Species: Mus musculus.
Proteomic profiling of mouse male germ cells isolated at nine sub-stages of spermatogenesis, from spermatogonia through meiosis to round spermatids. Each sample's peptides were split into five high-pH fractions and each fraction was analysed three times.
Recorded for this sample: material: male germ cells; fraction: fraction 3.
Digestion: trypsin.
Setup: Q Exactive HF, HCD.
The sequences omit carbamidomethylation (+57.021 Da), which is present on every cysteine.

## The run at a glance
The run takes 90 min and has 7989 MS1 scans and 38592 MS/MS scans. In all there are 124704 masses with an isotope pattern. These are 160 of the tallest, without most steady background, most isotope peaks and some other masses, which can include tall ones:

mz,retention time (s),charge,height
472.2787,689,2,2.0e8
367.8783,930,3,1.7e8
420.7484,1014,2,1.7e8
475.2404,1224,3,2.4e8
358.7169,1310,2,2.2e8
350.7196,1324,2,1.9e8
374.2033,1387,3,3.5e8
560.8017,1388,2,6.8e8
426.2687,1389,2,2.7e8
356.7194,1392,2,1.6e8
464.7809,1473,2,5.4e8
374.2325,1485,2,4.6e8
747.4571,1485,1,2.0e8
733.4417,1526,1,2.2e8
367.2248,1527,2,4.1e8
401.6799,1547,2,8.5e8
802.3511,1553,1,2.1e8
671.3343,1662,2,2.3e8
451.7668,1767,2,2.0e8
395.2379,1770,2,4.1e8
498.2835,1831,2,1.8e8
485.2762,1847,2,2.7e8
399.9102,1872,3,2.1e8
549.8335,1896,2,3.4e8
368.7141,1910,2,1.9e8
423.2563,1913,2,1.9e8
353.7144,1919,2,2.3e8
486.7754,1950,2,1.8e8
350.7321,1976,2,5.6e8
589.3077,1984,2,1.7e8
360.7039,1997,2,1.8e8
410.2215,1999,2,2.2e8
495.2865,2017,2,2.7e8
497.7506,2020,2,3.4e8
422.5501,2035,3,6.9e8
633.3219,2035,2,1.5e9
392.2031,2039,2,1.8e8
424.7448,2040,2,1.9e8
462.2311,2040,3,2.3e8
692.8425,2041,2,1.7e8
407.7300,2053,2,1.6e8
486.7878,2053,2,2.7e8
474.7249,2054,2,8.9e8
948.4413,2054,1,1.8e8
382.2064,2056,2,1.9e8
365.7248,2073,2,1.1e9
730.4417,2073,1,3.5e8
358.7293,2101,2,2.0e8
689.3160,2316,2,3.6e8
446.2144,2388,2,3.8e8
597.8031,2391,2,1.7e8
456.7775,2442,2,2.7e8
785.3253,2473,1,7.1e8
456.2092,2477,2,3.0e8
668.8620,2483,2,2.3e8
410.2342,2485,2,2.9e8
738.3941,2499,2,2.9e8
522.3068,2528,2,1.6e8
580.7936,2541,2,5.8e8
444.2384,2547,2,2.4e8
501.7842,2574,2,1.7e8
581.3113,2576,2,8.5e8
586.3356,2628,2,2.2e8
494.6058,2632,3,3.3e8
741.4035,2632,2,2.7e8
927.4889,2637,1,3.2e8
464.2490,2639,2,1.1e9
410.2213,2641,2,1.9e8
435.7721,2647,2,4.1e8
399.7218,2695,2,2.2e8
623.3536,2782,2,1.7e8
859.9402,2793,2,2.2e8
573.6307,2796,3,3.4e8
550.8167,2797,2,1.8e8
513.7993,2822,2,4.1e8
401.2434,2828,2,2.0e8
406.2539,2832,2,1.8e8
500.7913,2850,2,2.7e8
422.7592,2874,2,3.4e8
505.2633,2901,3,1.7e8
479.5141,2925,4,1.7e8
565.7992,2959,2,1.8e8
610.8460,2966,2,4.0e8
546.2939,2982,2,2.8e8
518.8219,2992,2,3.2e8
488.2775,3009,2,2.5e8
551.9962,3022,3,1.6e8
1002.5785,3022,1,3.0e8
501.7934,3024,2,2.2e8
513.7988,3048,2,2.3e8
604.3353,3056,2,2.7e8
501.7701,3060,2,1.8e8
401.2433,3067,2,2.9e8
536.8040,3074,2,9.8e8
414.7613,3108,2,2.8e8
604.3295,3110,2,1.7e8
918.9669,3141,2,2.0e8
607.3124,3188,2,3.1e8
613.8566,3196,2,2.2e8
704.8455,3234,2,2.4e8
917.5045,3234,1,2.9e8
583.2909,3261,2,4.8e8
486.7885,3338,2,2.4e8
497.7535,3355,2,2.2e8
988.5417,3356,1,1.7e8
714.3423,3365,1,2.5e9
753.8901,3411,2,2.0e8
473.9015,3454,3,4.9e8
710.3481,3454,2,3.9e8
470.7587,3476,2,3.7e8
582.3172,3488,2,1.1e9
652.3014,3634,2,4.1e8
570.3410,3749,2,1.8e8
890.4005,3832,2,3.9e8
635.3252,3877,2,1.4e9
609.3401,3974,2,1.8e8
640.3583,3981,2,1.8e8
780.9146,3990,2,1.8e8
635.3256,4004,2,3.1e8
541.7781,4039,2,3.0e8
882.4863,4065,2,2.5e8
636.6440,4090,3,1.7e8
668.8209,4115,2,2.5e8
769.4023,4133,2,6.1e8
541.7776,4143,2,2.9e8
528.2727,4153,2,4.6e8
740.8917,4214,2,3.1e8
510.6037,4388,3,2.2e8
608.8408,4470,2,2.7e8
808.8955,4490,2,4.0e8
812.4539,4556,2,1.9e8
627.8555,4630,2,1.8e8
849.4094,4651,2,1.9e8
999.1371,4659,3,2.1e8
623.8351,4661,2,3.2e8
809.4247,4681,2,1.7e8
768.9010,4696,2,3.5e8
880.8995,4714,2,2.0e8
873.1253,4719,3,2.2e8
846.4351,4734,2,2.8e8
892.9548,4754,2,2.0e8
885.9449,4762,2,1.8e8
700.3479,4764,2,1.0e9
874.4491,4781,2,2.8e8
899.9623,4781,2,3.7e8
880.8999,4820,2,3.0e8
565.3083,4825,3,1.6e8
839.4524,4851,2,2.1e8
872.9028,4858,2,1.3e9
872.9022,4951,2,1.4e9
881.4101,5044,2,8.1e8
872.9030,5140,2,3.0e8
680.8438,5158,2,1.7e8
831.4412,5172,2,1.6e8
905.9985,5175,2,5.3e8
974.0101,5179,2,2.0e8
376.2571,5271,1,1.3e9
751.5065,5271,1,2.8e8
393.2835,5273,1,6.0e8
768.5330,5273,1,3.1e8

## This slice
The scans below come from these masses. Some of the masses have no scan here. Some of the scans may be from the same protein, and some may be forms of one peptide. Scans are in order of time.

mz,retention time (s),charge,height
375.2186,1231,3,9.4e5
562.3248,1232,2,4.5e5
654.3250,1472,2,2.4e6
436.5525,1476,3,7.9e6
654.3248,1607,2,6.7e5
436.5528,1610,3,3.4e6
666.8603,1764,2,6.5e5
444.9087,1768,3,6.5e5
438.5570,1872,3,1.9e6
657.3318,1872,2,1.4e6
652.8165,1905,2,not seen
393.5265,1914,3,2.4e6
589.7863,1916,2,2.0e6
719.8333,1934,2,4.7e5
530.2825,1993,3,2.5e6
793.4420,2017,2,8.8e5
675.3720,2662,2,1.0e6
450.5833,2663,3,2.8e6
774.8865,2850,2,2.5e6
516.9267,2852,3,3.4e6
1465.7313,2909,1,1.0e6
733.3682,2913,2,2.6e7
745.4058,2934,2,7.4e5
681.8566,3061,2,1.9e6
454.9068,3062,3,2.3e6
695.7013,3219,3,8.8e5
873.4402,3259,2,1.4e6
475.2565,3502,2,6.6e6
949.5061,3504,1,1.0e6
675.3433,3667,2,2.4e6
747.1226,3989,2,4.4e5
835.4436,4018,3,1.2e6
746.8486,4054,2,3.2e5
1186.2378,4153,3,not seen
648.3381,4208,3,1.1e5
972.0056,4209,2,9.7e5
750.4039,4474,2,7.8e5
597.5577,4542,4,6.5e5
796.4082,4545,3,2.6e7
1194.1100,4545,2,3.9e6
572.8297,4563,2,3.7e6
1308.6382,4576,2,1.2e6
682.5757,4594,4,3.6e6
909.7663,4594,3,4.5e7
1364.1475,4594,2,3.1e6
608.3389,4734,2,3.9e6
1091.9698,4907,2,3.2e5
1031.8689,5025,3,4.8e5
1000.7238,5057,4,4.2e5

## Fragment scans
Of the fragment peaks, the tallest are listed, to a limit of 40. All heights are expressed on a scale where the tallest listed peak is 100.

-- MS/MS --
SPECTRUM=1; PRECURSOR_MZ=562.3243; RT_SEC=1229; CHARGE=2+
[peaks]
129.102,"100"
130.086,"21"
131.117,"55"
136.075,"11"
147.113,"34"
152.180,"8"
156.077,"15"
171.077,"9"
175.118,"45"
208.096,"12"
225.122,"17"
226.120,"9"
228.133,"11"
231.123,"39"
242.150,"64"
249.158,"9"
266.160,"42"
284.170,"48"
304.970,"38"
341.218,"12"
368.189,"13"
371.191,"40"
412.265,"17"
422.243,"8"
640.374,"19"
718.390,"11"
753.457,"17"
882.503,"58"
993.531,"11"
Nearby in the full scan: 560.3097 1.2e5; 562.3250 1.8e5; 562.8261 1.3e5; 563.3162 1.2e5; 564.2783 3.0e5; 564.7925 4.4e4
Assignments:
y1 147.113
y2 284.170
y3 412.265
y5 640.374
y6 753.457
y7 882.503
b2 242.150
b3 371.191
y1-H2O 129.102
y1-NH3 130.086
y2-H2O 266.160
y8-NH3 993.531
b2-NH3 225.122
Call: IQELLDKHK
Reliability: confident, 99%
Source protein: Junction-mediating and -regulatory protein (Jmy, Q9QXM1)

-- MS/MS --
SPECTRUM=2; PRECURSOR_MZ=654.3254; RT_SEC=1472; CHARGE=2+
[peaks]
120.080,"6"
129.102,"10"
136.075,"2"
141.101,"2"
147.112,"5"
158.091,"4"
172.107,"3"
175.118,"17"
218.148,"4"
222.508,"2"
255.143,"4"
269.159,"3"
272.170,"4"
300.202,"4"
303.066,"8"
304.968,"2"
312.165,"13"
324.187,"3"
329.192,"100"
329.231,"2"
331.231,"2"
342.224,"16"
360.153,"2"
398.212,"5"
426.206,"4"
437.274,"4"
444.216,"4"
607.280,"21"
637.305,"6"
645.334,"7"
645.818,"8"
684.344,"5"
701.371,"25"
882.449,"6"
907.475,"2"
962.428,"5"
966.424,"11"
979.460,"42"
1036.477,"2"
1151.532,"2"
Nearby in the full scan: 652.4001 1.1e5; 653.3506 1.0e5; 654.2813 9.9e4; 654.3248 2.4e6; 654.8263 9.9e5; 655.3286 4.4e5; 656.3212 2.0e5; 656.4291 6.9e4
Assignments:
y1 175.118
y2 272.170
y3 329.192
y4 444.216
y5 607.280
y8 966.424
b3 342.224
b6 701.371
b8 979.460
b9 1036.477
y1-NH3 158.091
y2-NH3 255.143
y3-NH3 312.165
y4-H2O 426.206
b6-NH3 684.344
b8-NH3 962.428
precursor-NH3²⁺ 645.818
internal PFD 360.153
immonium F 120.080
immonium Y 136.075
Call: KGRPFDYN[Deamidated]GPR
Reliability: confident, 99%
Source protein: Protein disulfide-isomerase A4 (Pdia4, P08003)

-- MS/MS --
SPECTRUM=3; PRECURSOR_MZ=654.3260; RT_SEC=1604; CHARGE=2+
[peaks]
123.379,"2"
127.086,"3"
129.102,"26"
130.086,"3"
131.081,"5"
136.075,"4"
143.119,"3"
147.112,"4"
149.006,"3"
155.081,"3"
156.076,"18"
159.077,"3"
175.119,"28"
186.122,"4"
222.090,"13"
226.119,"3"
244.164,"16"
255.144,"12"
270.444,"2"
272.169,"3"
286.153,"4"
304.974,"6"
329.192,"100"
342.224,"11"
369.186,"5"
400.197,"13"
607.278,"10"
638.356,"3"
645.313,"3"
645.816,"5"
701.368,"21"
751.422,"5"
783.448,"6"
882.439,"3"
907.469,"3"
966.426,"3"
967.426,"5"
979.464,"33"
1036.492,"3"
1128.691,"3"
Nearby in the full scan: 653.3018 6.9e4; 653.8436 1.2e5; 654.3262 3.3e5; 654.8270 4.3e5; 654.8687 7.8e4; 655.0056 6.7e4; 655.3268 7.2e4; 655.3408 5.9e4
The same precursor as scan 2, but 2 min later. The peaks in common include that scan's b6, b8, b9, y1, y2, y3, y5 and y8.
Assignments:
y1 175.119
y2 272.169
y3 329.192
y5 607.278
y8 966.426
b2 186.122
b3 342.224
b6 701.368
b8 979.464
b9 1036.492
y2-NH3 255.144
precursor-H2O²⁺ 645.313
precursor-NH3²⁺ 645.816
internal GP-CO 127.086
internal GP 155.081
immonium Y 136.075
Call: KGRPFDYN[Deamidated]GPR
Reliability: confident, 99%
Source protein: Protein disulfide-isomerase A4 (Pdia4, P08003)

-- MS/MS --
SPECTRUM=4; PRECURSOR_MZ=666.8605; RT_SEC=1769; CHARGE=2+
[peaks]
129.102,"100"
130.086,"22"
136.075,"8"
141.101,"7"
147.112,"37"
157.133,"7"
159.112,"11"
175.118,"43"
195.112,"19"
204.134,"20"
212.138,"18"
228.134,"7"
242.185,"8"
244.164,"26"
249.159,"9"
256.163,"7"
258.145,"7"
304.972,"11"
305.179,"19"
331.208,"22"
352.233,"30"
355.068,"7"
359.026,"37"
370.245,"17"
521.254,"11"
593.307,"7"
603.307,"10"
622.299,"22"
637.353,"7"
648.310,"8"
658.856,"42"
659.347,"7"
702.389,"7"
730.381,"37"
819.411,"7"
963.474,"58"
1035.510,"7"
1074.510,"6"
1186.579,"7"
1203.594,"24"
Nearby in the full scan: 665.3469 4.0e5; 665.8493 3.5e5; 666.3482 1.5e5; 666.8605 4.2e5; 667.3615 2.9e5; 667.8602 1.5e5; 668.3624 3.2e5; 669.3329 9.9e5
Assignments:
y1 147.112
y2 204.134
y3 305.179
y5 521.254
y6 622.299
y9 963.474
b2 242.185
b3 370.245
y1-H2O 129.102
y1-NH3 130.086
y10-NH3 1074.510
b3-H2O 352.233
Call: KLQPMITSETGK
Reliability: confident, 99%
Source protein: Serum response factor (Srf, Q9JM73)

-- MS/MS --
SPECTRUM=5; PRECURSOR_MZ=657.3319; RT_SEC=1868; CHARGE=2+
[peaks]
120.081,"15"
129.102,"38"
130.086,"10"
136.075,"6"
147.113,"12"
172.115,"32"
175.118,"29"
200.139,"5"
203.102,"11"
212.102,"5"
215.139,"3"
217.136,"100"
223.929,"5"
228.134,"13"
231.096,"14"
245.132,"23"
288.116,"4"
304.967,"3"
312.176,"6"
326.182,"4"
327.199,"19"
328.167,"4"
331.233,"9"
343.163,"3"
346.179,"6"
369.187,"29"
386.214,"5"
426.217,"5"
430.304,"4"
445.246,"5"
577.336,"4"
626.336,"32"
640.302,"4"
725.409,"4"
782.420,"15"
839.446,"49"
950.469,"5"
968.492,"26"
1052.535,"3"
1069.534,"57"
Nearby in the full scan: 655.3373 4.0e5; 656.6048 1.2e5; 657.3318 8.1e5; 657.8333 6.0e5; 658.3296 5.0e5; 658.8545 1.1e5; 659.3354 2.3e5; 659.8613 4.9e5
Assignments:
y1 175.118
y2 312.176
y3 426.217
y5 626.336
y6 725.409
y7 782.420
y8 839.446
y9 968.492
y10 1069.534
b2 245.132
b3 346.179
y9-H2O 950.469
b3-H2O 328.167
a2 217.136
internal IN-CO 200.139
internal TE-CO 203.102
internal IT 215.139
internal IN 228.134
internal TE 231.096
internal TEG 288.116
internal EGGV 343.163
Call: MITEGGVSINHR
Reliability: confident, 99%
Source protein: Tyrosine--tRNA ligase, mitochondrial (Yars2, Q8BYL4)

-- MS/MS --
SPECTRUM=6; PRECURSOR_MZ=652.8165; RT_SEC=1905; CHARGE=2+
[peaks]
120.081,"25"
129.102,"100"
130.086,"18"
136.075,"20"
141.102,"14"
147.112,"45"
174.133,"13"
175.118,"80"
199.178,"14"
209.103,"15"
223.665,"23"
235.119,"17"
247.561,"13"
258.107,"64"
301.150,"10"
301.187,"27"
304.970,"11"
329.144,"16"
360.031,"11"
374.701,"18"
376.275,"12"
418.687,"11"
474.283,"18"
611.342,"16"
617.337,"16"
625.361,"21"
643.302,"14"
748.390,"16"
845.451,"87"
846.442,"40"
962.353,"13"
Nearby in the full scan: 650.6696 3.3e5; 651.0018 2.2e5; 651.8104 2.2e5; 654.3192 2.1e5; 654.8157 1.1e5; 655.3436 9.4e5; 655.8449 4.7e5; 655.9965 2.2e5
Assignments:
y1 175.118
y3 474.283
y4 611.342
y5 748.390
y5²⁺ 374.701
y6 845.451
b3 258.107
b4 329.144
a4 301.150
Call: AADAMPHHWIR
Reliability: confident, 99%
Source protein: Diacylglycerol kinase epsilon (Dgke, Q9R1C6)

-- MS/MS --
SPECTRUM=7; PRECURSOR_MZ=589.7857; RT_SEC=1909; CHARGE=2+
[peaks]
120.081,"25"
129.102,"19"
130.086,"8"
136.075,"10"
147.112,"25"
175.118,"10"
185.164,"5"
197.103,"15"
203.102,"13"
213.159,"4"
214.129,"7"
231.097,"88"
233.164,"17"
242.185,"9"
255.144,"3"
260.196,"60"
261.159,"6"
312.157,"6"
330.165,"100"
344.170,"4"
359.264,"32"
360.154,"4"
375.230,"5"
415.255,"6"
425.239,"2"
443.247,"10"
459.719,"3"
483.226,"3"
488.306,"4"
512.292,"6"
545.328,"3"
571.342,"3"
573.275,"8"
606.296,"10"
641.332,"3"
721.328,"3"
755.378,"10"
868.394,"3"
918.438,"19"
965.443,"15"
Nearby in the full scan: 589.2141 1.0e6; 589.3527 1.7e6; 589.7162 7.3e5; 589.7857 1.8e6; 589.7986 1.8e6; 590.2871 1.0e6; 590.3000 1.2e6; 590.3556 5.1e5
Assignments:
y1 175.118
y5 606.296
y6 721.328
y7 868.394
y8 965.443
y8²⁺ 483.226
b2 214.129
b5 573.275
y2-NH3 255.144
b2-NH3 197.103
immonium F 120.081
immonium Y 136.075
Call: GRPFDYNGPR
Reliability: confident, 99%
Source protein: Protein disulfide-isomerase A4 (Pdia4, P08003)
Probably co-isolated: FLYNEHTVR (2+), giving b2 261.159, y4 512.292, y5 641.332, y6 755.378, y7 918.438

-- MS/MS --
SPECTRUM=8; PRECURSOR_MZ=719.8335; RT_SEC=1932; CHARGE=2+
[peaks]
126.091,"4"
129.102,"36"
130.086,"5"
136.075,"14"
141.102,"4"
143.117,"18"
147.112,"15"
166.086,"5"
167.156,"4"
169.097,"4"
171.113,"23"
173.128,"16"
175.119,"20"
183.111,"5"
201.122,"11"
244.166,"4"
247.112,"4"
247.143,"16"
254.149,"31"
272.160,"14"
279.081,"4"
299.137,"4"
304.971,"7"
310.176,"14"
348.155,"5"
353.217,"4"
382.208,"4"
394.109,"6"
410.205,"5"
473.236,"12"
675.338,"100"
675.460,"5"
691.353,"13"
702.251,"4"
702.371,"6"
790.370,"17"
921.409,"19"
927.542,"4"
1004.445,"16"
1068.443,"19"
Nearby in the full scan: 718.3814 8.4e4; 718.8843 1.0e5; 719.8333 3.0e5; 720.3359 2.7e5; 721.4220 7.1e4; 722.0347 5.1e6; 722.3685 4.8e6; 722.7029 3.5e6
Assignments:
y1 175.119
y6 675.338
y7 790.370
y8 921.409
y9 1068.443
b2 171.113
b3 272.160
y9-CH4SO 1004.445
b3-H2O 254.149
b4-H2O 353.217
a2 143.117
a3 244.166
internal VT-CO 173.128
internal VT-H2O 183.111
internal VT 201.122
internal VM[Oxidation] 247.112
internal M[Oxidation]M 279.081
internal M[Oxidation]MD 394.109
Call: AVTVM[Oxidation]MDPSSTQR
Reliability: confident, 98%
Source protein: Exportin-5 (Xpo5, Q924C1)

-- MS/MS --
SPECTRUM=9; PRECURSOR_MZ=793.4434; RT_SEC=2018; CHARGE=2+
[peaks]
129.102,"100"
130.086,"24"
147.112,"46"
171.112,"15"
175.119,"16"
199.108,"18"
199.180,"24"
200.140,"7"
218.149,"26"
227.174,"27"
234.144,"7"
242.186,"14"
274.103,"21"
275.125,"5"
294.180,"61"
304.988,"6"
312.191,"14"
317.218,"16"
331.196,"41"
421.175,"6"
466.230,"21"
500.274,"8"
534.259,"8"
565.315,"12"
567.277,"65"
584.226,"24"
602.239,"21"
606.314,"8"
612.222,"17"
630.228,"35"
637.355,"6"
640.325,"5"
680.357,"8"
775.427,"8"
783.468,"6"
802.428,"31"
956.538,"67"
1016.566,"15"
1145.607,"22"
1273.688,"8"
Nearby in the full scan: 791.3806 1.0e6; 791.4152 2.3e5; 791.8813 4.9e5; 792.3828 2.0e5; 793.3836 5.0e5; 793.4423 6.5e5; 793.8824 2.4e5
Assignments:
y1 147.112
y2 234.144
y3 331.196
y6 606.314
y8 802.428
y10 1016.566
y11 1145.607
y12 1273.688
y12²⁺ 637.355
b2 199.108
b3 312.191
b7 783.468
y1-H2O 129.102
y1-NH3 130.086
y10-NH3²⁺ 500.274
b3-H2O 294.180
a2 171.112
Call: TPIKETLPVSSTPSK as its M+1 isotope
Reliability: confident, 99%
Source protein: Forkhead box protein M1 (Foxm1, O08696)

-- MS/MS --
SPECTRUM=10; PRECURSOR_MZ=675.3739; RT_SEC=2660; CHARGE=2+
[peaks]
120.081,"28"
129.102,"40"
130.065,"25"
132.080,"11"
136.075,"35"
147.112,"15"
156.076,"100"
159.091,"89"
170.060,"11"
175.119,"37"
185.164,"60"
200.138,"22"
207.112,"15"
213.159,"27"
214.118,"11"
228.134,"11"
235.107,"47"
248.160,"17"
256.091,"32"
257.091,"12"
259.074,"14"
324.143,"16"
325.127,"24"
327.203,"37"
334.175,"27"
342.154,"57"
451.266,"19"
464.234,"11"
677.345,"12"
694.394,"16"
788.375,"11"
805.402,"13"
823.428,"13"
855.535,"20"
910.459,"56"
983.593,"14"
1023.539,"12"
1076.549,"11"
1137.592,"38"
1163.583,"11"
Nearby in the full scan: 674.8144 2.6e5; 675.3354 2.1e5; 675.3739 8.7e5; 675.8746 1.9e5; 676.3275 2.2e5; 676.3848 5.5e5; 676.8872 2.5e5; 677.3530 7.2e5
Assignments:
y1 175.119
y3 451.266
y5 694.394
y6 823.428
y7 910.459
y8 1023.539
y9 1137.592
b2 213.159
b3 327.203
a2 185.164
immonium Y 136.075
Call: LVNLSEKDYIR
Reliability: confident, 99%
Source protein: Obg-like ATPase 1 (Ola1, Q9CZ30)

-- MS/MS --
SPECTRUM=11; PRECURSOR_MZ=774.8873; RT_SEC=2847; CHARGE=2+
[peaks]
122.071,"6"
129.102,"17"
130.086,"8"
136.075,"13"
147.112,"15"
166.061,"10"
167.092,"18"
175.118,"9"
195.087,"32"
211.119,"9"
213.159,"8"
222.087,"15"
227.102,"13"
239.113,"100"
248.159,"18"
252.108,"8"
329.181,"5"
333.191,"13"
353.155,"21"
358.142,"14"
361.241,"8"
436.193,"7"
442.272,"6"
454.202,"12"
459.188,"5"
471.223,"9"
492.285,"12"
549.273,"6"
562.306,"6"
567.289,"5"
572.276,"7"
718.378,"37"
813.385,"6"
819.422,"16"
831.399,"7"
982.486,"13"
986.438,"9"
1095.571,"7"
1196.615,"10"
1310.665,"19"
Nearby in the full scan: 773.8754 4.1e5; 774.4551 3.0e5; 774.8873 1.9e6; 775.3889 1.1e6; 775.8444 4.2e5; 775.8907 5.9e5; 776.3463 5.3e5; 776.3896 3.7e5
Assignments:
y1 147.112
y2 248.159
y3 361.241
y4 492.285
y6 718.378
y7 819.422
y8 982.486
y9 1095.571
y10 1196.615
y11 1310.665
b2 239.113
b3 353.155
b4 454.202
b5 567.289
b7 831.399
y1-H2O 129.102
y1-NH3 130.086
b4-H2O 436.193
b5-H2O 549.273
b7-H2O 813.385
a2 211.119
internal PE 227.102
internal HN 252.108
internal NTL 329.181
internal PEM 358.142
internal TPEM 459.188
internal PEML 471.223
internal PEMLT 572.276
immonium Y 136.075
Call: THNTLYTPEMLTK
Reliability: confident, 99%
Source protein: Exportin-5 (Xpo5, Q924C1)

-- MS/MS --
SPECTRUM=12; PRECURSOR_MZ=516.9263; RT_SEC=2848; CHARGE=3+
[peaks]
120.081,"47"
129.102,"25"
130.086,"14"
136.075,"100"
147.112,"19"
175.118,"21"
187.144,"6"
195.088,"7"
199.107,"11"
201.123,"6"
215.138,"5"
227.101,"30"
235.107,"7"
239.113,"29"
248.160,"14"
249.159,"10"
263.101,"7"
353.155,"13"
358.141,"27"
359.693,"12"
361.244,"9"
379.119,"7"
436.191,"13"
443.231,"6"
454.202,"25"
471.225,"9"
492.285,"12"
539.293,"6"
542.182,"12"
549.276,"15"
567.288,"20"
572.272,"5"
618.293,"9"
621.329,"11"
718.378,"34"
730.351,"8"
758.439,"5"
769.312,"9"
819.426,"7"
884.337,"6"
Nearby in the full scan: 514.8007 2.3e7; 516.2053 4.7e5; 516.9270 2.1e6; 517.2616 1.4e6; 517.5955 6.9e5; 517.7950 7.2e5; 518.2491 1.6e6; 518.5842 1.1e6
Same neutral mass as scan 11, at another charge and at about the same time. Recurring here: scan 11's b4, b5, y1, y2, y3, y4, y6 and y7.
Assignments:
y1 147.112
y2 248.160
y3 361.244
y4 492.285
y5 621.329
y6 718.378
y6²⁺ 359.693
y7 819.426
b2 239.113
b3 353.155
b4 454.202
b5 567.288
b6 730.351
y1-H2O 129.102
y1-NH3 130.086
b4-H2O 436.191
b5-H2O 549.276
a5 539.293
internal TL-CO 187.144
internal TP 199.107
internal TL 215.138
internal PE 227.101
internal PEM 358.141
internal PEML 471.225
internal PEMLT 572.272
immonium Y 136.075
Call: THNTLYTPEMLTK
Reliability: confident, 99%
Source protein: Exportin-5 (Xpo5, Q924C1)

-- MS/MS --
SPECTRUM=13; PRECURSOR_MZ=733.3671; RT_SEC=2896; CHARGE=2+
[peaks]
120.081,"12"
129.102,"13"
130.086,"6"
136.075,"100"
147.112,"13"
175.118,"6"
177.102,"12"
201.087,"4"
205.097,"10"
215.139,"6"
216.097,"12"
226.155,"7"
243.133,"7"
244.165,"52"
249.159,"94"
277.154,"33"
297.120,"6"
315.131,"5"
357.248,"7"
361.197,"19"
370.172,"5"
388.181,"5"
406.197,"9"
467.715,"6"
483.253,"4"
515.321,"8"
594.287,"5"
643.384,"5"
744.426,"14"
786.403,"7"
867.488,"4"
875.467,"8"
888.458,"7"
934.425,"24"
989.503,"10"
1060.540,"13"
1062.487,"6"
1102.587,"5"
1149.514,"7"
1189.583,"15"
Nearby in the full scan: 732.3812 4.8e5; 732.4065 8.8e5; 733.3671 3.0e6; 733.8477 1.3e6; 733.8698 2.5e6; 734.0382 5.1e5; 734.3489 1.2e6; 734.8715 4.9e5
Assignments:
y1 147.112
y2 244.165
y3 357.248
y5 515.321
y7 744.426
y8 875.467
y9 989.503
y10 1060.540
y11 1189.583
b2 277.154
b3 406.197
y1-H2O 129.102
y1-NH3 130.086
y2-H2O 226.155
b3-H2O 388.181
a2 249.159
internal EA 201.087
internal LE-CO 215.139
internal QS 216.097
internal LE 243.133
internal EAN-H2O 297.120
internal EAN 315.131
immonium Y 136.075
Call: YLEANMTQSALPK
Reliability: confident, 99%
Source protein: Obg-like ATPase 1 (Ola1, Q9CZ30)

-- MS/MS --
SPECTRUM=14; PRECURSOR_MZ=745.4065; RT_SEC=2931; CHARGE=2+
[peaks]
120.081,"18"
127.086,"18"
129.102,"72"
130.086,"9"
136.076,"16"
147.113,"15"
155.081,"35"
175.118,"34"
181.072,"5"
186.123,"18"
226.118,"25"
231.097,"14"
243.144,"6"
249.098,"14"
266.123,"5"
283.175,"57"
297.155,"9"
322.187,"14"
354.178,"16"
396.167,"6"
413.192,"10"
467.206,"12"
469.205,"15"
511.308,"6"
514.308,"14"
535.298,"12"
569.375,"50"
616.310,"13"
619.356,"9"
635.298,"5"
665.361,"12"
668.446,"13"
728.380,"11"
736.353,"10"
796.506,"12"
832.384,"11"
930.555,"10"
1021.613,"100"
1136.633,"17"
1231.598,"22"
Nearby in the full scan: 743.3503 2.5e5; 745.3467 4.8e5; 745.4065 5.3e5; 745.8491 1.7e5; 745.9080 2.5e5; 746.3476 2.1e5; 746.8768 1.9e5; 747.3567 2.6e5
Assignments:
y1 175.118
y5 569.375
y6 668.446
y7 796.506
y9 1021.613
y9²⁺ 511.308
y10 1136.633
b2 155.081
b3 226.118
b4 354.178
b5 469.205
a2 127.086
internal PAQ 297.155
Call: GPAQDPQQVPLALR
Reliability: confident, 99%
Source protein: Neurobeachin-like protein 2 (Nbeal2, Q6ZQA0)

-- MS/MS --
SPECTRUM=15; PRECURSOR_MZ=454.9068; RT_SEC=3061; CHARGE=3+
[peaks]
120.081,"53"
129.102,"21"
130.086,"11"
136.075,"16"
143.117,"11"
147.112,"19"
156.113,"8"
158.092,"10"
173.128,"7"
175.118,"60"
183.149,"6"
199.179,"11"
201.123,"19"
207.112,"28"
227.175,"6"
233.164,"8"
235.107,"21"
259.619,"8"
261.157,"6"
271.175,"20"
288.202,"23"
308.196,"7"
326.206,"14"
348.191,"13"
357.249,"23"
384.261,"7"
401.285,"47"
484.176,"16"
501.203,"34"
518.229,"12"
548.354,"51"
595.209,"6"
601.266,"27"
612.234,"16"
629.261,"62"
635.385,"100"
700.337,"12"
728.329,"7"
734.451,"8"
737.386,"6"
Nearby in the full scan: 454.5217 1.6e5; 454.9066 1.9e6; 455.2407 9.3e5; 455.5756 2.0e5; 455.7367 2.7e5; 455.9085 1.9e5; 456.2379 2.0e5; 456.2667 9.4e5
Assignments:
y1 175.118
y2 288.202
y3 401.285
y4 548.354
y5 635.385
y6 734.451
b4 501.203
b5 629.261
b6 728.329
y1-NH3 158.092
y2-NH3 271.175
y3-NH3 384.261
b4-NH3 484.176
b5-NH3 612.234
a5 601.266
a6 700.337
internal LI-CO 199.179
internal SF-CO 207.112
internal LI 227.175
internal FL-CO 233.164
internal SF 235.107
internal FL 261.157
internal SFL 348.191
immonium F 120.081
Call: NDRDQVSFLIR
Reliability: confident, 99%
Source protein: ATP-dependent DNA helicase Q5 (Recql5, Q8VID5)

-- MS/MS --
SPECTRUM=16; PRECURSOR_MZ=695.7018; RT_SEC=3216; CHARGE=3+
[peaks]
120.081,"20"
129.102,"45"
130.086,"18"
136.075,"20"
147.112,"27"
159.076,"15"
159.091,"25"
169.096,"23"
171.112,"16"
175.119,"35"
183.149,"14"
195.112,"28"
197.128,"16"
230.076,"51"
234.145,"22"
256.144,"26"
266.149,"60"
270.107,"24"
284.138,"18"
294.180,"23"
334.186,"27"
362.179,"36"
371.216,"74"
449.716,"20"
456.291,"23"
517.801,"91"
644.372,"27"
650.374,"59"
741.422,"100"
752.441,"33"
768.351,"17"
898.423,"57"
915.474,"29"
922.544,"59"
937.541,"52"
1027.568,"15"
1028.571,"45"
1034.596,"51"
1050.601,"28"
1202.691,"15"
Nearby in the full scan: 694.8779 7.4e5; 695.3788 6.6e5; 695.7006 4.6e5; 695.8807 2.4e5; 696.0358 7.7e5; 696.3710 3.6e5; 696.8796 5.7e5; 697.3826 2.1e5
Assignments:
y1 175.119
y6 644.372
y7 741.422
y7²⁺ 371.216
y9 937.541
y10 1034.596
y10²⁺ 517.801
y12 1202.691
y13²⁺ 650.374
b3-H2O 270.107
b9-H2O 768.351
a2 159.076
internal PA 169.096
internal PP 195.112
internal PV 197.128
internal PAP 266.149
internal PPV 294.180
Call: DATASATPAPPAPPVPPVSSVR
Reliability: fairly confident, 90%
Source protein: a variant or close relative of Junction-mediating and -regulatory protein (Jmy, Q9QXM1)

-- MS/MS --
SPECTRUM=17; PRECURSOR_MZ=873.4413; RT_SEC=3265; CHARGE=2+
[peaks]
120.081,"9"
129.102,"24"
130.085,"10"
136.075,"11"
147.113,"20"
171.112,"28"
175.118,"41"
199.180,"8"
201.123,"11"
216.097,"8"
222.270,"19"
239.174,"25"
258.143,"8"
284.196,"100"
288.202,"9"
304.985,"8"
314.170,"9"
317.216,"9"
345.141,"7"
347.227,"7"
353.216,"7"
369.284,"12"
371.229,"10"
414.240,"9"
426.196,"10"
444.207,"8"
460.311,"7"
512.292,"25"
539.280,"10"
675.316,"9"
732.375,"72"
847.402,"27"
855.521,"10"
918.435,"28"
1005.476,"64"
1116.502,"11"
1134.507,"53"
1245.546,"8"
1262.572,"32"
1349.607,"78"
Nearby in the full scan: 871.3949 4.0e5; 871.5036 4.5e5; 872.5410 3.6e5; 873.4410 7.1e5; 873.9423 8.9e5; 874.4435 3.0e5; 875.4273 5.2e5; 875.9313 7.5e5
Assignments:
y1 175.118
y2 288.202
y4 512.292
y6 732.375
y7 847.402
y8 918.435
y9 1005.476
y10 1134.507
y11 1262.572
y12 1349.607
y12²⁺ 675.316
b2 171.112
b3 284.196
y10-H2O 1116.502
y11-NH3 1245.546
internal LS 201.123
internal SQ 216.097
internal SQE 345.141
internal GLLS 371.229
immonium Y 136.075
Call: LGLLSQESADGYSHLR
Reliability: confident, 99%
Source protein: Ankycorbin (Rai14, Q9EP71)

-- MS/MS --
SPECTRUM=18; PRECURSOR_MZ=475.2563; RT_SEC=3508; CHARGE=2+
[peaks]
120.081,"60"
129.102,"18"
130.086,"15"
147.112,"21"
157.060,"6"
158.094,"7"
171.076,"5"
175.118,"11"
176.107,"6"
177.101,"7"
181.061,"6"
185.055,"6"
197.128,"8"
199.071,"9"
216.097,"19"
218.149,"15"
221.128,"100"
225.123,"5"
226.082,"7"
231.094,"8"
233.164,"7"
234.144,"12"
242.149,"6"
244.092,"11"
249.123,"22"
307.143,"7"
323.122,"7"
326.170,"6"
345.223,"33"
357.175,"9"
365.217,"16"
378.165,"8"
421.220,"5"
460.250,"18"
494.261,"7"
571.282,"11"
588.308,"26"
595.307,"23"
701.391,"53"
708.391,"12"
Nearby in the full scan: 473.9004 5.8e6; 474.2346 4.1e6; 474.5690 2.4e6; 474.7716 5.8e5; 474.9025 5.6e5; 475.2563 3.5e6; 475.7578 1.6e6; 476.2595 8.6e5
Assignments:
y1 175.118
y3 345.223
y4 460.250
y5 588.308
y6 701.391
b2 249.123
y1-NH3 158.094
y5-NH3 571.282
a2 221.128
internal QD-CO 216.097
internal LQ 242.149
internal QD 244.092
internal LQD 357.175
immonium F 120.081
Call: TFLQDLGR
Reliability: confident, 99%
Source protein: Etoposide-induced protein 2.4 (Ei24, Q61070)

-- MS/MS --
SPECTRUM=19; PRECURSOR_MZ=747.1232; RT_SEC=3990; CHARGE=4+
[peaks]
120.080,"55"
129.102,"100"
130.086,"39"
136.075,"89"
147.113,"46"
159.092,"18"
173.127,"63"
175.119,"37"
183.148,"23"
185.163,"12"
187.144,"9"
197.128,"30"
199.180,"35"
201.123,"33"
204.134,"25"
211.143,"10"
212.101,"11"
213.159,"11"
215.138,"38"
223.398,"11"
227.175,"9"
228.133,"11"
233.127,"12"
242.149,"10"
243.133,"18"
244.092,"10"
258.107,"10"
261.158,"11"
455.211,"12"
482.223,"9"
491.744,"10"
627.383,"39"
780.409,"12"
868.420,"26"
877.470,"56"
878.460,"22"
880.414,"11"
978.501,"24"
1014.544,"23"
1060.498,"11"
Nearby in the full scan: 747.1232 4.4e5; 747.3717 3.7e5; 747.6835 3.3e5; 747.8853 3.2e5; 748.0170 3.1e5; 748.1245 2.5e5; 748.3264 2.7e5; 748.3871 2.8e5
Assignments: none made
Call: no confident match

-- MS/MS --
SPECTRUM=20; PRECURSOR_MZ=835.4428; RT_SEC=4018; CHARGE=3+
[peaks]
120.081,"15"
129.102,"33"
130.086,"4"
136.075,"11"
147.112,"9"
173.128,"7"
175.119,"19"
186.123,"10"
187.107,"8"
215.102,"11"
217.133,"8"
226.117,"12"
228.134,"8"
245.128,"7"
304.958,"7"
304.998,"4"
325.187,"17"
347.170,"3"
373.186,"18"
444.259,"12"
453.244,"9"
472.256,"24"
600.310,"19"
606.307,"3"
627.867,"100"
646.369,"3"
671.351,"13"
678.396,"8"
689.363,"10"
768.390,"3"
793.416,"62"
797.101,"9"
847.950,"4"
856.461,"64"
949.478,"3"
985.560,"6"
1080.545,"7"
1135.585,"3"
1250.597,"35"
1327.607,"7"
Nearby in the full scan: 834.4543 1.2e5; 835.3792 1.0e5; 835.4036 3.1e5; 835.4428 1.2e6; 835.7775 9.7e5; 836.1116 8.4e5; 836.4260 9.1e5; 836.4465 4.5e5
Assignments:
y1 175.119
y5 646.369
y8 985.560
y10²⁺ 627.867
y15²⁺ 856.461
y21³⁺ 797.101
b2 215.102
b6 678.396
b7 793.416
b11 1135.585
b12 1250.597
y15-NH3²⁺ 847.950
y19-NH3²⁺ 1080.545
a2 187.107
internal VQ 228.134
internal PVQ 325.187
internal PVQF 472.256
immonium F 120.081
Call: DVIPRPDPGTSDLREPLPVQFR
Reliability: fairly confident, 90%
Source protein: E3 ubiquitin-protein ligase BRE1B (Rnf40, Q3U319)

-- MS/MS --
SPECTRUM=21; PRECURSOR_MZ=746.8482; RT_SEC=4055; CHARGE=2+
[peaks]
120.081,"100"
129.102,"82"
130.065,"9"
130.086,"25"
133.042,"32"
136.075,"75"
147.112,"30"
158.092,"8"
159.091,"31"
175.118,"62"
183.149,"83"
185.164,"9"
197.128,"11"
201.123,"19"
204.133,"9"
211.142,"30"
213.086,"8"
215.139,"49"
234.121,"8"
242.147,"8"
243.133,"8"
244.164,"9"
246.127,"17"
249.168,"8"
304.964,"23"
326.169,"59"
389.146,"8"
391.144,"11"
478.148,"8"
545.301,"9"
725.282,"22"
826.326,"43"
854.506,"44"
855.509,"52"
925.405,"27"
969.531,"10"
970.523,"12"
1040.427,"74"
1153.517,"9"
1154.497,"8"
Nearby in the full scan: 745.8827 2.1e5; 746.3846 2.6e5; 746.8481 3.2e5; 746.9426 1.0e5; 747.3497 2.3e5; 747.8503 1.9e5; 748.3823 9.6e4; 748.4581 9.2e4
Assignments:
y1 175.118
y5 725.282
y6 826.326
y7 925.405
y8 1040.427
y9 1153.517
b2 243.133
y1-NH3 158.092
y3-NH3 478.148
a2 215.139
internal PID 326.169
internal MVC 391.144
immonium C(cam) 133.042
Call: ELPIDVTMVCCR
Reliability: confident, 99%
Source protein: Multiple PDZ domain protein (Mpdz, Q8VBX6)

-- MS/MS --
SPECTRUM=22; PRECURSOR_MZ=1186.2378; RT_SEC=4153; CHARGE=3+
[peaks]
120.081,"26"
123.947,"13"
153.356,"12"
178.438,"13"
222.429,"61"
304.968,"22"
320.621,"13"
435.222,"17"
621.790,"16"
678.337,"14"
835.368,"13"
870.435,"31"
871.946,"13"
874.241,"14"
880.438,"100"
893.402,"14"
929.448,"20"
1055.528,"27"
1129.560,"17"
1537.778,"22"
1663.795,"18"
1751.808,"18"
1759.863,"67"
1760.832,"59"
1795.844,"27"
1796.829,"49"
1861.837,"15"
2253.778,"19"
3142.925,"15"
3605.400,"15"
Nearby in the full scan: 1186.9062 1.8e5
Assignments:
y4 435.222
y17 1759.863
y17²⁺ 880.438
b8 870.435
b17 1795.844
b12-H2O²⁺ 621.790
b13-H2O²⁺ 678.337
immonium F 120.081
Call: RPSQSSQVSESSLSSFTPPLSGINTSESLESNSK as its M+2 isotope
Reliability: tentative, 60%
Source protein: Multiple PDZ domain protein (Mpdz, Q8VBX6), if the peptide is right

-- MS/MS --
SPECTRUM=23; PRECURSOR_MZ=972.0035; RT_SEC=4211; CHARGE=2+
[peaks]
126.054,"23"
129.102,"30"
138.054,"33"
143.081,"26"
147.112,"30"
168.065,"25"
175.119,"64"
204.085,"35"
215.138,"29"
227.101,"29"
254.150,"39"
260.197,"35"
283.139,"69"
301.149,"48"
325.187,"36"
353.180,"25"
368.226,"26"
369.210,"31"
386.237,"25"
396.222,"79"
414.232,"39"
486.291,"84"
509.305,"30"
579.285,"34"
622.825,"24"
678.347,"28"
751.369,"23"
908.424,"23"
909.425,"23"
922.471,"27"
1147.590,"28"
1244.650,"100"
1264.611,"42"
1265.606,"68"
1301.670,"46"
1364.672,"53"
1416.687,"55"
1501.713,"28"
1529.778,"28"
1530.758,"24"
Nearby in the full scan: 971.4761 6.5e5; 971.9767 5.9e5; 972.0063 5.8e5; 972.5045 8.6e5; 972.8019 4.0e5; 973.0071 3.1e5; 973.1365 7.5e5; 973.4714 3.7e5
Assignments:
y1 147.112
y2 260.197
y4 486.291
y8 922.471
y10 1147.590
y11 1244.650
y11²⁺ 622.825
y12 1301.670
y13 1416.687
y14 1529.778
b2 143.081
b4 301.149
b5 414.232
y1-H2O 129.102
b4-H2O 283.139
b5-H2O 396.222
b6-H2O 509.305
a5 386.237
internal TL 215.138
internal PE 227.101
Call: AAGTLLN[Deamidated]GPPQFSTTPEIK
Reliability: confident, 99%
Source protein: CCR4-NOT transcription complex subunit 3 (Cnot3, Q8K0V4)

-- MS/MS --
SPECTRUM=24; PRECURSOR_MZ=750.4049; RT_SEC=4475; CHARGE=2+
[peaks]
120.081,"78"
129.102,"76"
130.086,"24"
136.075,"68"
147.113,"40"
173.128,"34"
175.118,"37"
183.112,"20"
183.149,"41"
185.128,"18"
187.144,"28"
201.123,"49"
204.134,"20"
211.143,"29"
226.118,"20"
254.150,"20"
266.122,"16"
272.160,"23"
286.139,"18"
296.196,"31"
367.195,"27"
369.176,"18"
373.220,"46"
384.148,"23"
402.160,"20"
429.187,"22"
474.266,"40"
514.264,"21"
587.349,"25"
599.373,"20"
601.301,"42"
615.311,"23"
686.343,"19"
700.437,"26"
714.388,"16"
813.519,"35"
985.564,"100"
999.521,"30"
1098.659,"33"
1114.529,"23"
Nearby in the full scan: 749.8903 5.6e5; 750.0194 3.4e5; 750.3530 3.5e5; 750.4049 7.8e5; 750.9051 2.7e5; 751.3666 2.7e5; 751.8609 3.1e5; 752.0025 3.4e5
Assignments:
y1 175.118
y3 373.220
y4 474.266
y5 587.349
y6 700.437
y7 813.519
y9 985.564
y10 1098.659
b4 402.160
b4-H2O 384.148
internal TLG-H2O 254.150
internal TLG 272.160
internal LGD 286.139
Call: GDQTLGDLLLTPTR
Reliability: confident, 99%
Source protein: Trifunctional purine biosynthetic protein adenosine-3 (Gart, Q64737)

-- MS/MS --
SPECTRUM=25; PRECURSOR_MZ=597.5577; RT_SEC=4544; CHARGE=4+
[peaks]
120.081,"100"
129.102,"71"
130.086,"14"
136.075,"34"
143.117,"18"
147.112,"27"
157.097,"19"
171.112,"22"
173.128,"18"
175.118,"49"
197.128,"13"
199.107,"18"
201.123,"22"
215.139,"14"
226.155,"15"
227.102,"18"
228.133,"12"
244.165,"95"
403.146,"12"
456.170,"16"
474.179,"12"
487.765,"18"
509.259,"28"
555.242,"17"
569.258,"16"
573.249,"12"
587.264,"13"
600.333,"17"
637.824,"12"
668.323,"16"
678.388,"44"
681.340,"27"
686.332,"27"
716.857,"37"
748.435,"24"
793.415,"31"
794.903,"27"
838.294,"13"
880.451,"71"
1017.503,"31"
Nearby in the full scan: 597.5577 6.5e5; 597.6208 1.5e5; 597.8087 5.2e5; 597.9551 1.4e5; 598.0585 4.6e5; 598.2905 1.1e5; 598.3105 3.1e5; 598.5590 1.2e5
Assignments:
y1 175.118
y6 678.388
y7 793.415
y8 880.451
y9 1017.503
y9²⁺ 509.259
y12²⁺ 637.824
y13²⁺ 681.340
y14²⁺ 716.857
y16²⁺ 794.903
b2 215.139
b6 587.264
b7 686.332
b2-H2O 197.128
b6-H2O 569.258
b7-H2O 668.323
internal GV-CO 129.102
internal AV-CO 143.117
internal GV 157.097
internal AV 171.112
internal SL-CO 173.128
internal SL 201.123
internal GVA 228.133
internal TEGD 403.146
immonium F 120.081
Call: ITEGDAVIGVASSGLHSN[Deamidated]GFSLVR
Reliability: confident, 99%
Source protein: Trifunctional purine biosynthetic protein adenosine-3 (Gart, Q64737)

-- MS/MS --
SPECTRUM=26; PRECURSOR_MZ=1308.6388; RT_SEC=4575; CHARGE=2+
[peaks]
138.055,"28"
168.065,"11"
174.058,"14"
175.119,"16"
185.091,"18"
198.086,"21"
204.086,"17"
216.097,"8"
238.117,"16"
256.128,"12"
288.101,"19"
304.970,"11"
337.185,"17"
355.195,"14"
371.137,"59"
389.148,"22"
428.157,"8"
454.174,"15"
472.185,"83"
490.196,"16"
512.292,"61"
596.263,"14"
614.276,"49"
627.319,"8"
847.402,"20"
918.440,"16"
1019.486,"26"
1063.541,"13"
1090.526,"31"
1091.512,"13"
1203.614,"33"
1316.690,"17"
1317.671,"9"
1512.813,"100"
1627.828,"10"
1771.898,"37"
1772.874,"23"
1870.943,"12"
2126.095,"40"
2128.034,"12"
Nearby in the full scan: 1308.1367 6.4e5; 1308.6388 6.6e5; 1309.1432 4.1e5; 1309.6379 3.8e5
Assignments: none made
Call: unassigned

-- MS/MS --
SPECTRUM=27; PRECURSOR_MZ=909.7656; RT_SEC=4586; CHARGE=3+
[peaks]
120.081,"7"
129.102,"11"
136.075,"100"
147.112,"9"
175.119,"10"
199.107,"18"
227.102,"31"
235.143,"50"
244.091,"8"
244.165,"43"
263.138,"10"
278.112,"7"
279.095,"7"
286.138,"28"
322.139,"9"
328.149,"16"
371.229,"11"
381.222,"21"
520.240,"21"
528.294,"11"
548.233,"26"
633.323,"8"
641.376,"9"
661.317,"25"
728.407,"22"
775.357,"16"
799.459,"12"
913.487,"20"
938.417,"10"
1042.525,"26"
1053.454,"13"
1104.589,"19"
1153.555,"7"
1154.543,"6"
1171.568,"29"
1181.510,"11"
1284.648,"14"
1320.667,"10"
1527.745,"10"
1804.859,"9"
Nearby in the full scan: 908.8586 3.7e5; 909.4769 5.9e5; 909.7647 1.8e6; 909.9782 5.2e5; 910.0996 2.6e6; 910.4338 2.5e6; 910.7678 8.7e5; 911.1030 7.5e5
Assignments:
y1 147.112
y2 244.165
y3 381.222
y4 528.294
y5 641.376
y6 728.407
y8 913.487
y9 1042.525
y10 1171.568
y11 1284.648
y13 1527.745
y15 1804.859
b2 263.138
y1-H2O 129.102
y10-H2O 1153.555
y10-NH3 1154.543
a2 235.143
internal PE-CO 199.107
internal PE 227.102
internal DQ 244.091
internal NY 278.112
internal YD 279.095
internal TGY 322.139
internal PET 328.149
internal YDQL 520.240
internal PETGY 548.233
internal PETGYI 661.317
immonium F 120.081
immonium Y 136.075
Call: VYPETGYINYDQLEENASLFHPK
Reliability: confident, 99%
Source protein: Serine hydroxymethyltransferase, cytosolic (Shmt1, P50431)

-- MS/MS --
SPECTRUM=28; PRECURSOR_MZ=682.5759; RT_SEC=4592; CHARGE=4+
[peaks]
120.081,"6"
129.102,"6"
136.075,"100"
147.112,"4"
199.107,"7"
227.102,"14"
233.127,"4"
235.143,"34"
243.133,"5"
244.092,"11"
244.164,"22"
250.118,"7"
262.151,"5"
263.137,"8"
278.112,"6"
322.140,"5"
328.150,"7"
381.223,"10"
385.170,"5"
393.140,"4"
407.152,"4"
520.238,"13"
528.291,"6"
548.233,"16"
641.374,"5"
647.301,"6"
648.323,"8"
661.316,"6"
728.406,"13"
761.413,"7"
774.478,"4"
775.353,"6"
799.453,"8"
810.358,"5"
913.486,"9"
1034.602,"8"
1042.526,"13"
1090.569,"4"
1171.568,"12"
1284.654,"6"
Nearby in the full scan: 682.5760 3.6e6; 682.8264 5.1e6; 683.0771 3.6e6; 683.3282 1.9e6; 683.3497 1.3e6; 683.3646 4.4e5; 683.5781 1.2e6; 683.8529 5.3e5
Same neutral mass as scan 27, at another charge and at about the same time. Shared peaks include scan 27's y3, y4, y5, y6, y8, y9, y10 and y11.
Assignments:
y1 147.112
y2 244.164
y3 381.223
y4 528.291
y5 641.374
y6 728.406
y8 913.486
y9 1042.526
y10 1171.568
y11 1284.654
b2 263.137
b6 647.301
b7 810.358
y1-H2O 129.102
a2 235.143
internal PE-CO 199.107
internal PE 227.102
internal LE 243.133
internal DQ 244.092
internal NY-CO 250.118
internal NY 278.112
internal TGY 322.140
internal PET 328.150
internal PETG 385.170
internal NYD 393.140
internal YDQ 407.152
internal YDQL 520.238
internal PETGY 548.233
internal PETGYI 661.316
immonium F 120.081
immonium Y 136.075
Call: VYPETGYINYDQLEENASLFHPK
Reliability: confident, 99%
Source protein: Serine hydroxymethyltransferase, cytosolic (Shmt1, P50431)

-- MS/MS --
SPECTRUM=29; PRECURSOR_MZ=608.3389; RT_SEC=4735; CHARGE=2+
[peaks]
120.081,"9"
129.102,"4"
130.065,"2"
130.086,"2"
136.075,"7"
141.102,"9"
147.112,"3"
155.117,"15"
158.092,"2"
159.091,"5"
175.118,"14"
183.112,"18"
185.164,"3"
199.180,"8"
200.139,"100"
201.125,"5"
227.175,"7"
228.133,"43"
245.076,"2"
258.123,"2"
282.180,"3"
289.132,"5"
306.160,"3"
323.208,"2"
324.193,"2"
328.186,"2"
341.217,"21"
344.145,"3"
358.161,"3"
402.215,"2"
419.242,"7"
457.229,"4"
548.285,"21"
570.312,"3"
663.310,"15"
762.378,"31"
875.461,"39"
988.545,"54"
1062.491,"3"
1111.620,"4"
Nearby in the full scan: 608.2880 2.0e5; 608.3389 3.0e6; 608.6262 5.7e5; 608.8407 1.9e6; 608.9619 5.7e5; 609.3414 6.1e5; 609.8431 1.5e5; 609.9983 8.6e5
Assignments:
y1 175.118
y2 306.160
y3 419.242
y4 548.285
y5 663.310
y6 762.378
y7 875.461
y8 988.545
b2 228.133
b3 341.217
y1-NH3 158.092
y2-NH3 289.132
y3-NH3 402.215
b3-H2O 323.208
b3-NH3 324.193
a2 200.139
internal IL-CO 199.180
internal IL 227.175
internal DE 245.076
internal LVD 328.186
internal VDE 344.145
internal DEI 358.161
internal LVDE 457.229
Call: NILLVDEIMR
Reliability: confident, 99%
Source protein: T-complex protein 1 subunit zeta (Cct6a, P80317) (or a close relative)

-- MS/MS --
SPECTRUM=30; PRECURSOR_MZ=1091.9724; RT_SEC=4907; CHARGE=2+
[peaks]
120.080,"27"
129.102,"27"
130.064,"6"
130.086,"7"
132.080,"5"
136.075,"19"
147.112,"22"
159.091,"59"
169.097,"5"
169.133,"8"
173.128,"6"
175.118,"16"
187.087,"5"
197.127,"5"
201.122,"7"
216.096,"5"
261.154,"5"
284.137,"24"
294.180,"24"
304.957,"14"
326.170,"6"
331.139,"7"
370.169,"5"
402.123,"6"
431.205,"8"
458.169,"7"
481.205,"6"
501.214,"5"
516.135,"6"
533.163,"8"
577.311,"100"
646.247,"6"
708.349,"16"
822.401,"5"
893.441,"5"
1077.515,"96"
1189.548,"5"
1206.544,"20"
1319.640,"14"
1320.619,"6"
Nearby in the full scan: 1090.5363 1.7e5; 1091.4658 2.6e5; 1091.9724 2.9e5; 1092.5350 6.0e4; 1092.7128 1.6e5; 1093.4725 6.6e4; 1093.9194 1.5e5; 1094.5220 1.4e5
Assignments: none made
Call: none found

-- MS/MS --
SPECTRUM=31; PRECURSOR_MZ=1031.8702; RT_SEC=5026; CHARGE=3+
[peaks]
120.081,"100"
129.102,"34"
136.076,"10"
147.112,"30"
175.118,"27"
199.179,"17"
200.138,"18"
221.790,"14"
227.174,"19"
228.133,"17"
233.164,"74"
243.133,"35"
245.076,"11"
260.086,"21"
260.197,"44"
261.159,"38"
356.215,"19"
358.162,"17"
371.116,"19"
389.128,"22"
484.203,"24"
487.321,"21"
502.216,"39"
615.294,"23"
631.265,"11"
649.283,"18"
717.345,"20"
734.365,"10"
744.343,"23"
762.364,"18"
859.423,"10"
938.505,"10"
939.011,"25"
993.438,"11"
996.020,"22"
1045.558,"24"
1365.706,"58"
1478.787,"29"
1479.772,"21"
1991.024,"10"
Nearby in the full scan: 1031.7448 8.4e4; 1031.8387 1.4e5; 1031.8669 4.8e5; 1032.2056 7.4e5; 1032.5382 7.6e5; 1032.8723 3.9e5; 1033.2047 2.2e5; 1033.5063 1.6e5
Assignments:
y1 147.112
y2 260.197
y4 487.321
y12 1365.706
y13 1478.787
y17²⁺ 938.505
y18 1991.024
y18²⁺ 996.020
y19²⁺ 1045.558
b2 261.159
b6 649.283
b7 762.364
y1-H2O 129.102
b6-H2O 631.265
b7-H2O 744.343
a2 233.164
a7 734.365
internal LL-CO 199.179
internal IN-CO 200.138
internal LL 227.174
internal IN 228.133
internal EL 243.133
internal DE 245.076
internal SGD 260.086
internal ELL 356.215
internal DEL 358.162
internal SGDE 389.128
immonium F 120.081
Call: LFSGDELLEVN[Deamidated]GINLLGENHQDVVNILK
Reliability: leaning, 75%
Alternative assignments: LFSGDELLEVNGIN[Deamidated]LLGENHQDVVNILK [doubtful, 10%]
Source protein: Multiple PDZ domain protein (Mpdz, Q8VBX6)

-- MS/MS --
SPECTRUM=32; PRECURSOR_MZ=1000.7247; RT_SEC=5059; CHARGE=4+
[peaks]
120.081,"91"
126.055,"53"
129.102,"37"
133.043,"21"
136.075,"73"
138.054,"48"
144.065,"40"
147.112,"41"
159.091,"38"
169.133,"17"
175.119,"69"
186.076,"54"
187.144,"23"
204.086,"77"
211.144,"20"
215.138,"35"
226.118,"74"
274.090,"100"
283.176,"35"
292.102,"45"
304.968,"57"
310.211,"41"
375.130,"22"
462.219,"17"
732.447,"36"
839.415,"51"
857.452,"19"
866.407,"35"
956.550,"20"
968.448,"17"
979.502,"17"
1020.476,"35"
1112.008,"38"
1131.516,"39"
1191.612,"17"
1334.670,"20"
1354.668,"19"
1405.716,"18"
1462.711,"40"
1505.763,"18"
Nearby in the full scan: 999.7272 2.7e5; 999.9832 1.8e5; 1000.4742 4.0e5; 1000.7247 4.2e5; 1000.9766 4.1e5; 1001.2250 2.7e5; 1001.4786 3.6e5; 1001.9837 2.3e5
Assignments:
y1 147.112
y4 462.219
y7 839.415
y8 968.448
y9 1131.516
y19²⁺ 1112.008
b2 215.138
b9 857.452
y1-H2O 129.102
b3-H2O 310.211
a2 187.144
immonium F 120.081
immonium C(cam) 133.043
immonium Y 136.075
Call: LTLACGGIALNSFDDLNPDCLGHAELVYEYTLGEEK as its M+2 isotope
Reliability: tentative, 60%
Source protein: a variant or close relative of T-complex protein 1 subunit zeta (Cct6a, P80317), if the peptide is right

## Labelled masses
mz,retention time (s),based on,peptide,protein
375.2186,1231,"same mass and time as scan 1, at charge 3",IQELLDKHK,Jmy
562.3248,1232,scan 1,IQELLDKHK,Jmy
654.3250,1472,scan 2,KGRPFDYN[Deamidated]GPR,Pdia4
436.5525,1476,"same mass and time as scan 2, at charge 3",KGRPFDYN[Deamidated]GPR,Pdia4
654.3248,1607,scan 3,KGRPFDYN[Deamidated]GPR,Pdia4
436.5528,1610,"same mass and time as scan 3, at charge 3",KGRPFDYN[Deamidated]GPR,Pdia4
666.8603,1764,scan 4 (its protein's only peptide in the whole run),KLQPMITSETGK,Srf (rests on one peptide)
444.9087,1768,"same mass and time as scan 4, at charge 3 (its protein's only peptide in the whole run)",KLQPMITSETGK,Srf (rests on one peptide)
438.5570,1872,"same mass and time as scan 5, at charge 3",MITEGGVSINHR,Yars2
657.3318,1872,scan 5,MITEGGVSINHR,Yars2
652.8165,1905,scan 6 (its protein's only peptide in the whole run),AADAMPHHWIR,Dgke (rests on one peptide)
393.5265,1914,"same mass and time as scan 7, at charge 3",GRPFDYNGPR,Pdia4
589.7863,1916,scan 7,GRPFDYNGPR,Pdia4
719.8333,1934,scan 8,AVTVM[Oxidation]MDPSSTQR,Xpo5
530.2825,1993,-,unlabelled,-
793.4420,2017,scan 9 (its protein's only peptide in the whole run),TPIKETLPVSSTPSK as its M+1 isotope,Foxm1 (rests on one peptide)
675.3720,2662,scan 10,LVNLSEKDYIR,Ola1
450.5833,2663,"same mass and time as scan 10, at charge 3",LVNLSEKDYIR,Ola1
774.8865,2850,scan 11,THNTLYTPEMLTK,Xpo5
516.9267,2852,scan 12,THNTLYTPEMLTK,Xpo5
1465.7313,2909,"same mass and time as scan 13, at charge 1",YLEANMTQSALPK,Ola1
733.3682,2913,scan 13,YLEANMTQSALPK,Ola1
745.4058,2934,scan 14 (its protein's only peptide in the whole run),GPAQDPQQVPLALR,Nbeal2 (rests on one peptide)
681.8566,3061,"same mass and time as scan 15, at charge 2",NDRDQVSFLIR,Recql5
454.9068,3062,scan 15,NDRDQVSFLIR,Recql5
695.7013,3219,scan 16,DATASATPAPPAPPVPPVSSVR,a variant or close relative of Jmy
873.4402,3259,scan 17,LGLLSQESADGYSHLR,Rai14
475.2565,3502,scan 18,TFLQDLGR,Ei24
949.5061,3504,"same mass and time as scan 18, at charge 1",TFLQDLGR,Ei24
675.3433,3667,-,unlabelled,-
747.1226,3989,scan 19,unlabelled,-
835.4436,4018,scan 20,DVIPRPDPGTSDLREPLPVQFR,Rnf40
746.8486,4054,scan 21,ELPIDVTMVCCR,Mpdz
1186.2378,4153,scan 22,RPSQSSQVSESSLSSFTPPLSGINTSESLESNSK as its M+2 isotope (uncertain),"Mpdz, if the peptide is right"
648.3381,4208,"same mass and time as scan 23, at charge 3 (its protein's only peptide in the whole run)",AAGTLLN[Deamidated]GPPQFSTTPEIK,Cnot3 (rests on one peptide)
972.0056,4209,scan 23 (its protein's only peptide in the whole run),AAGTLLN[Deamidated]GPPQFSTTPEIK,Cnot3 (rests on one peptide)
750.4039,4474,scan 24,GDQTLGDLLLTPTR,Gart
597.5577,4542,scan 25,ITEGDAVIGVASSGLHSN[Deamidated]GFSLVR,Gart
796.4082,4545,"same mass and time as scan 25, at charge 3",ITEGDAVIGVASSGLHSN[Deamidated]GFSLVR,Gart
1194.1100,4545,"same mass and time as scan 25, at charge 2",ITEGDAVIGVASSGLHSN[Deamidated]GFSLVR,Gart
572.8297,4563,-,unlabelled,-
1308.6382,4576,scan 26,unlabelled,-
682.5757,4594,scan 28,VYPETGYINYDQLEENASLFHPK,Shmt1
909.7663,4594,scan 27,VYPETGYINYDQLEENASLFHPK,Shmt1
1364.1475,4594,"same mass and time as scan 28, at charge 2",VYPETGYINYDQLEENASLFHPK,Shmt1
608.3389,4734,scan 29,NILLVDEIMR,Cct6a (or a close relative)
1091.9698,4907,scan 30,unlabelled,-
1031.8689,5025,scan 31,LFSGDELLEVN[Deamidated]GINLLGENHQDVVNILK (site uncertain),Mpdz
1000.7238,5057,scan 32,LTLACGGIALNSFDDLNPDCLGHAELVYEYTLGEEK as its M+2 isotope (uncertain),"a variant or close relative of Cct6a, if the peptide is right"

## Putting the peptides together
- Scans 1 and 16: 2 peptides of Junction-mediating and -regulatory protein (Jmy, Q9QXM1) or of its close relatives.
- Scans 2, 3 and 7: 2 peptides of Protein disulfide-isomerase A4 (Pdia4, P08003). These scans cover residues 253-263 of its 638 residues.
- Scans 8, 11 and 12: 2 peptides of Exportin-5 (Xpo5, Q924C1). These scans cover residues 16-28 and 782-794 of its 1204 residues.
- Scans 10 and 13: 2 peptides of Obg-like ATPase 1 (Ola1, Q9CZ30). These scans cover residues 228-238 and 282-294 of its 396 residues.
- Scans 21 and 31: 2 peptides of Multiple PDZ domain protein (Mpdz, Q8VBX6). These scans cover residues 586-625 of its 2055 residues. Scan 22 may belong here too.
- Scans 24 and 25: 2 peptides of Trifunctional purine biosynthetic protein adenosine-3 (Gart, Q64737). These scans cover residues 605-628 and 647-660 of its 1010 residues.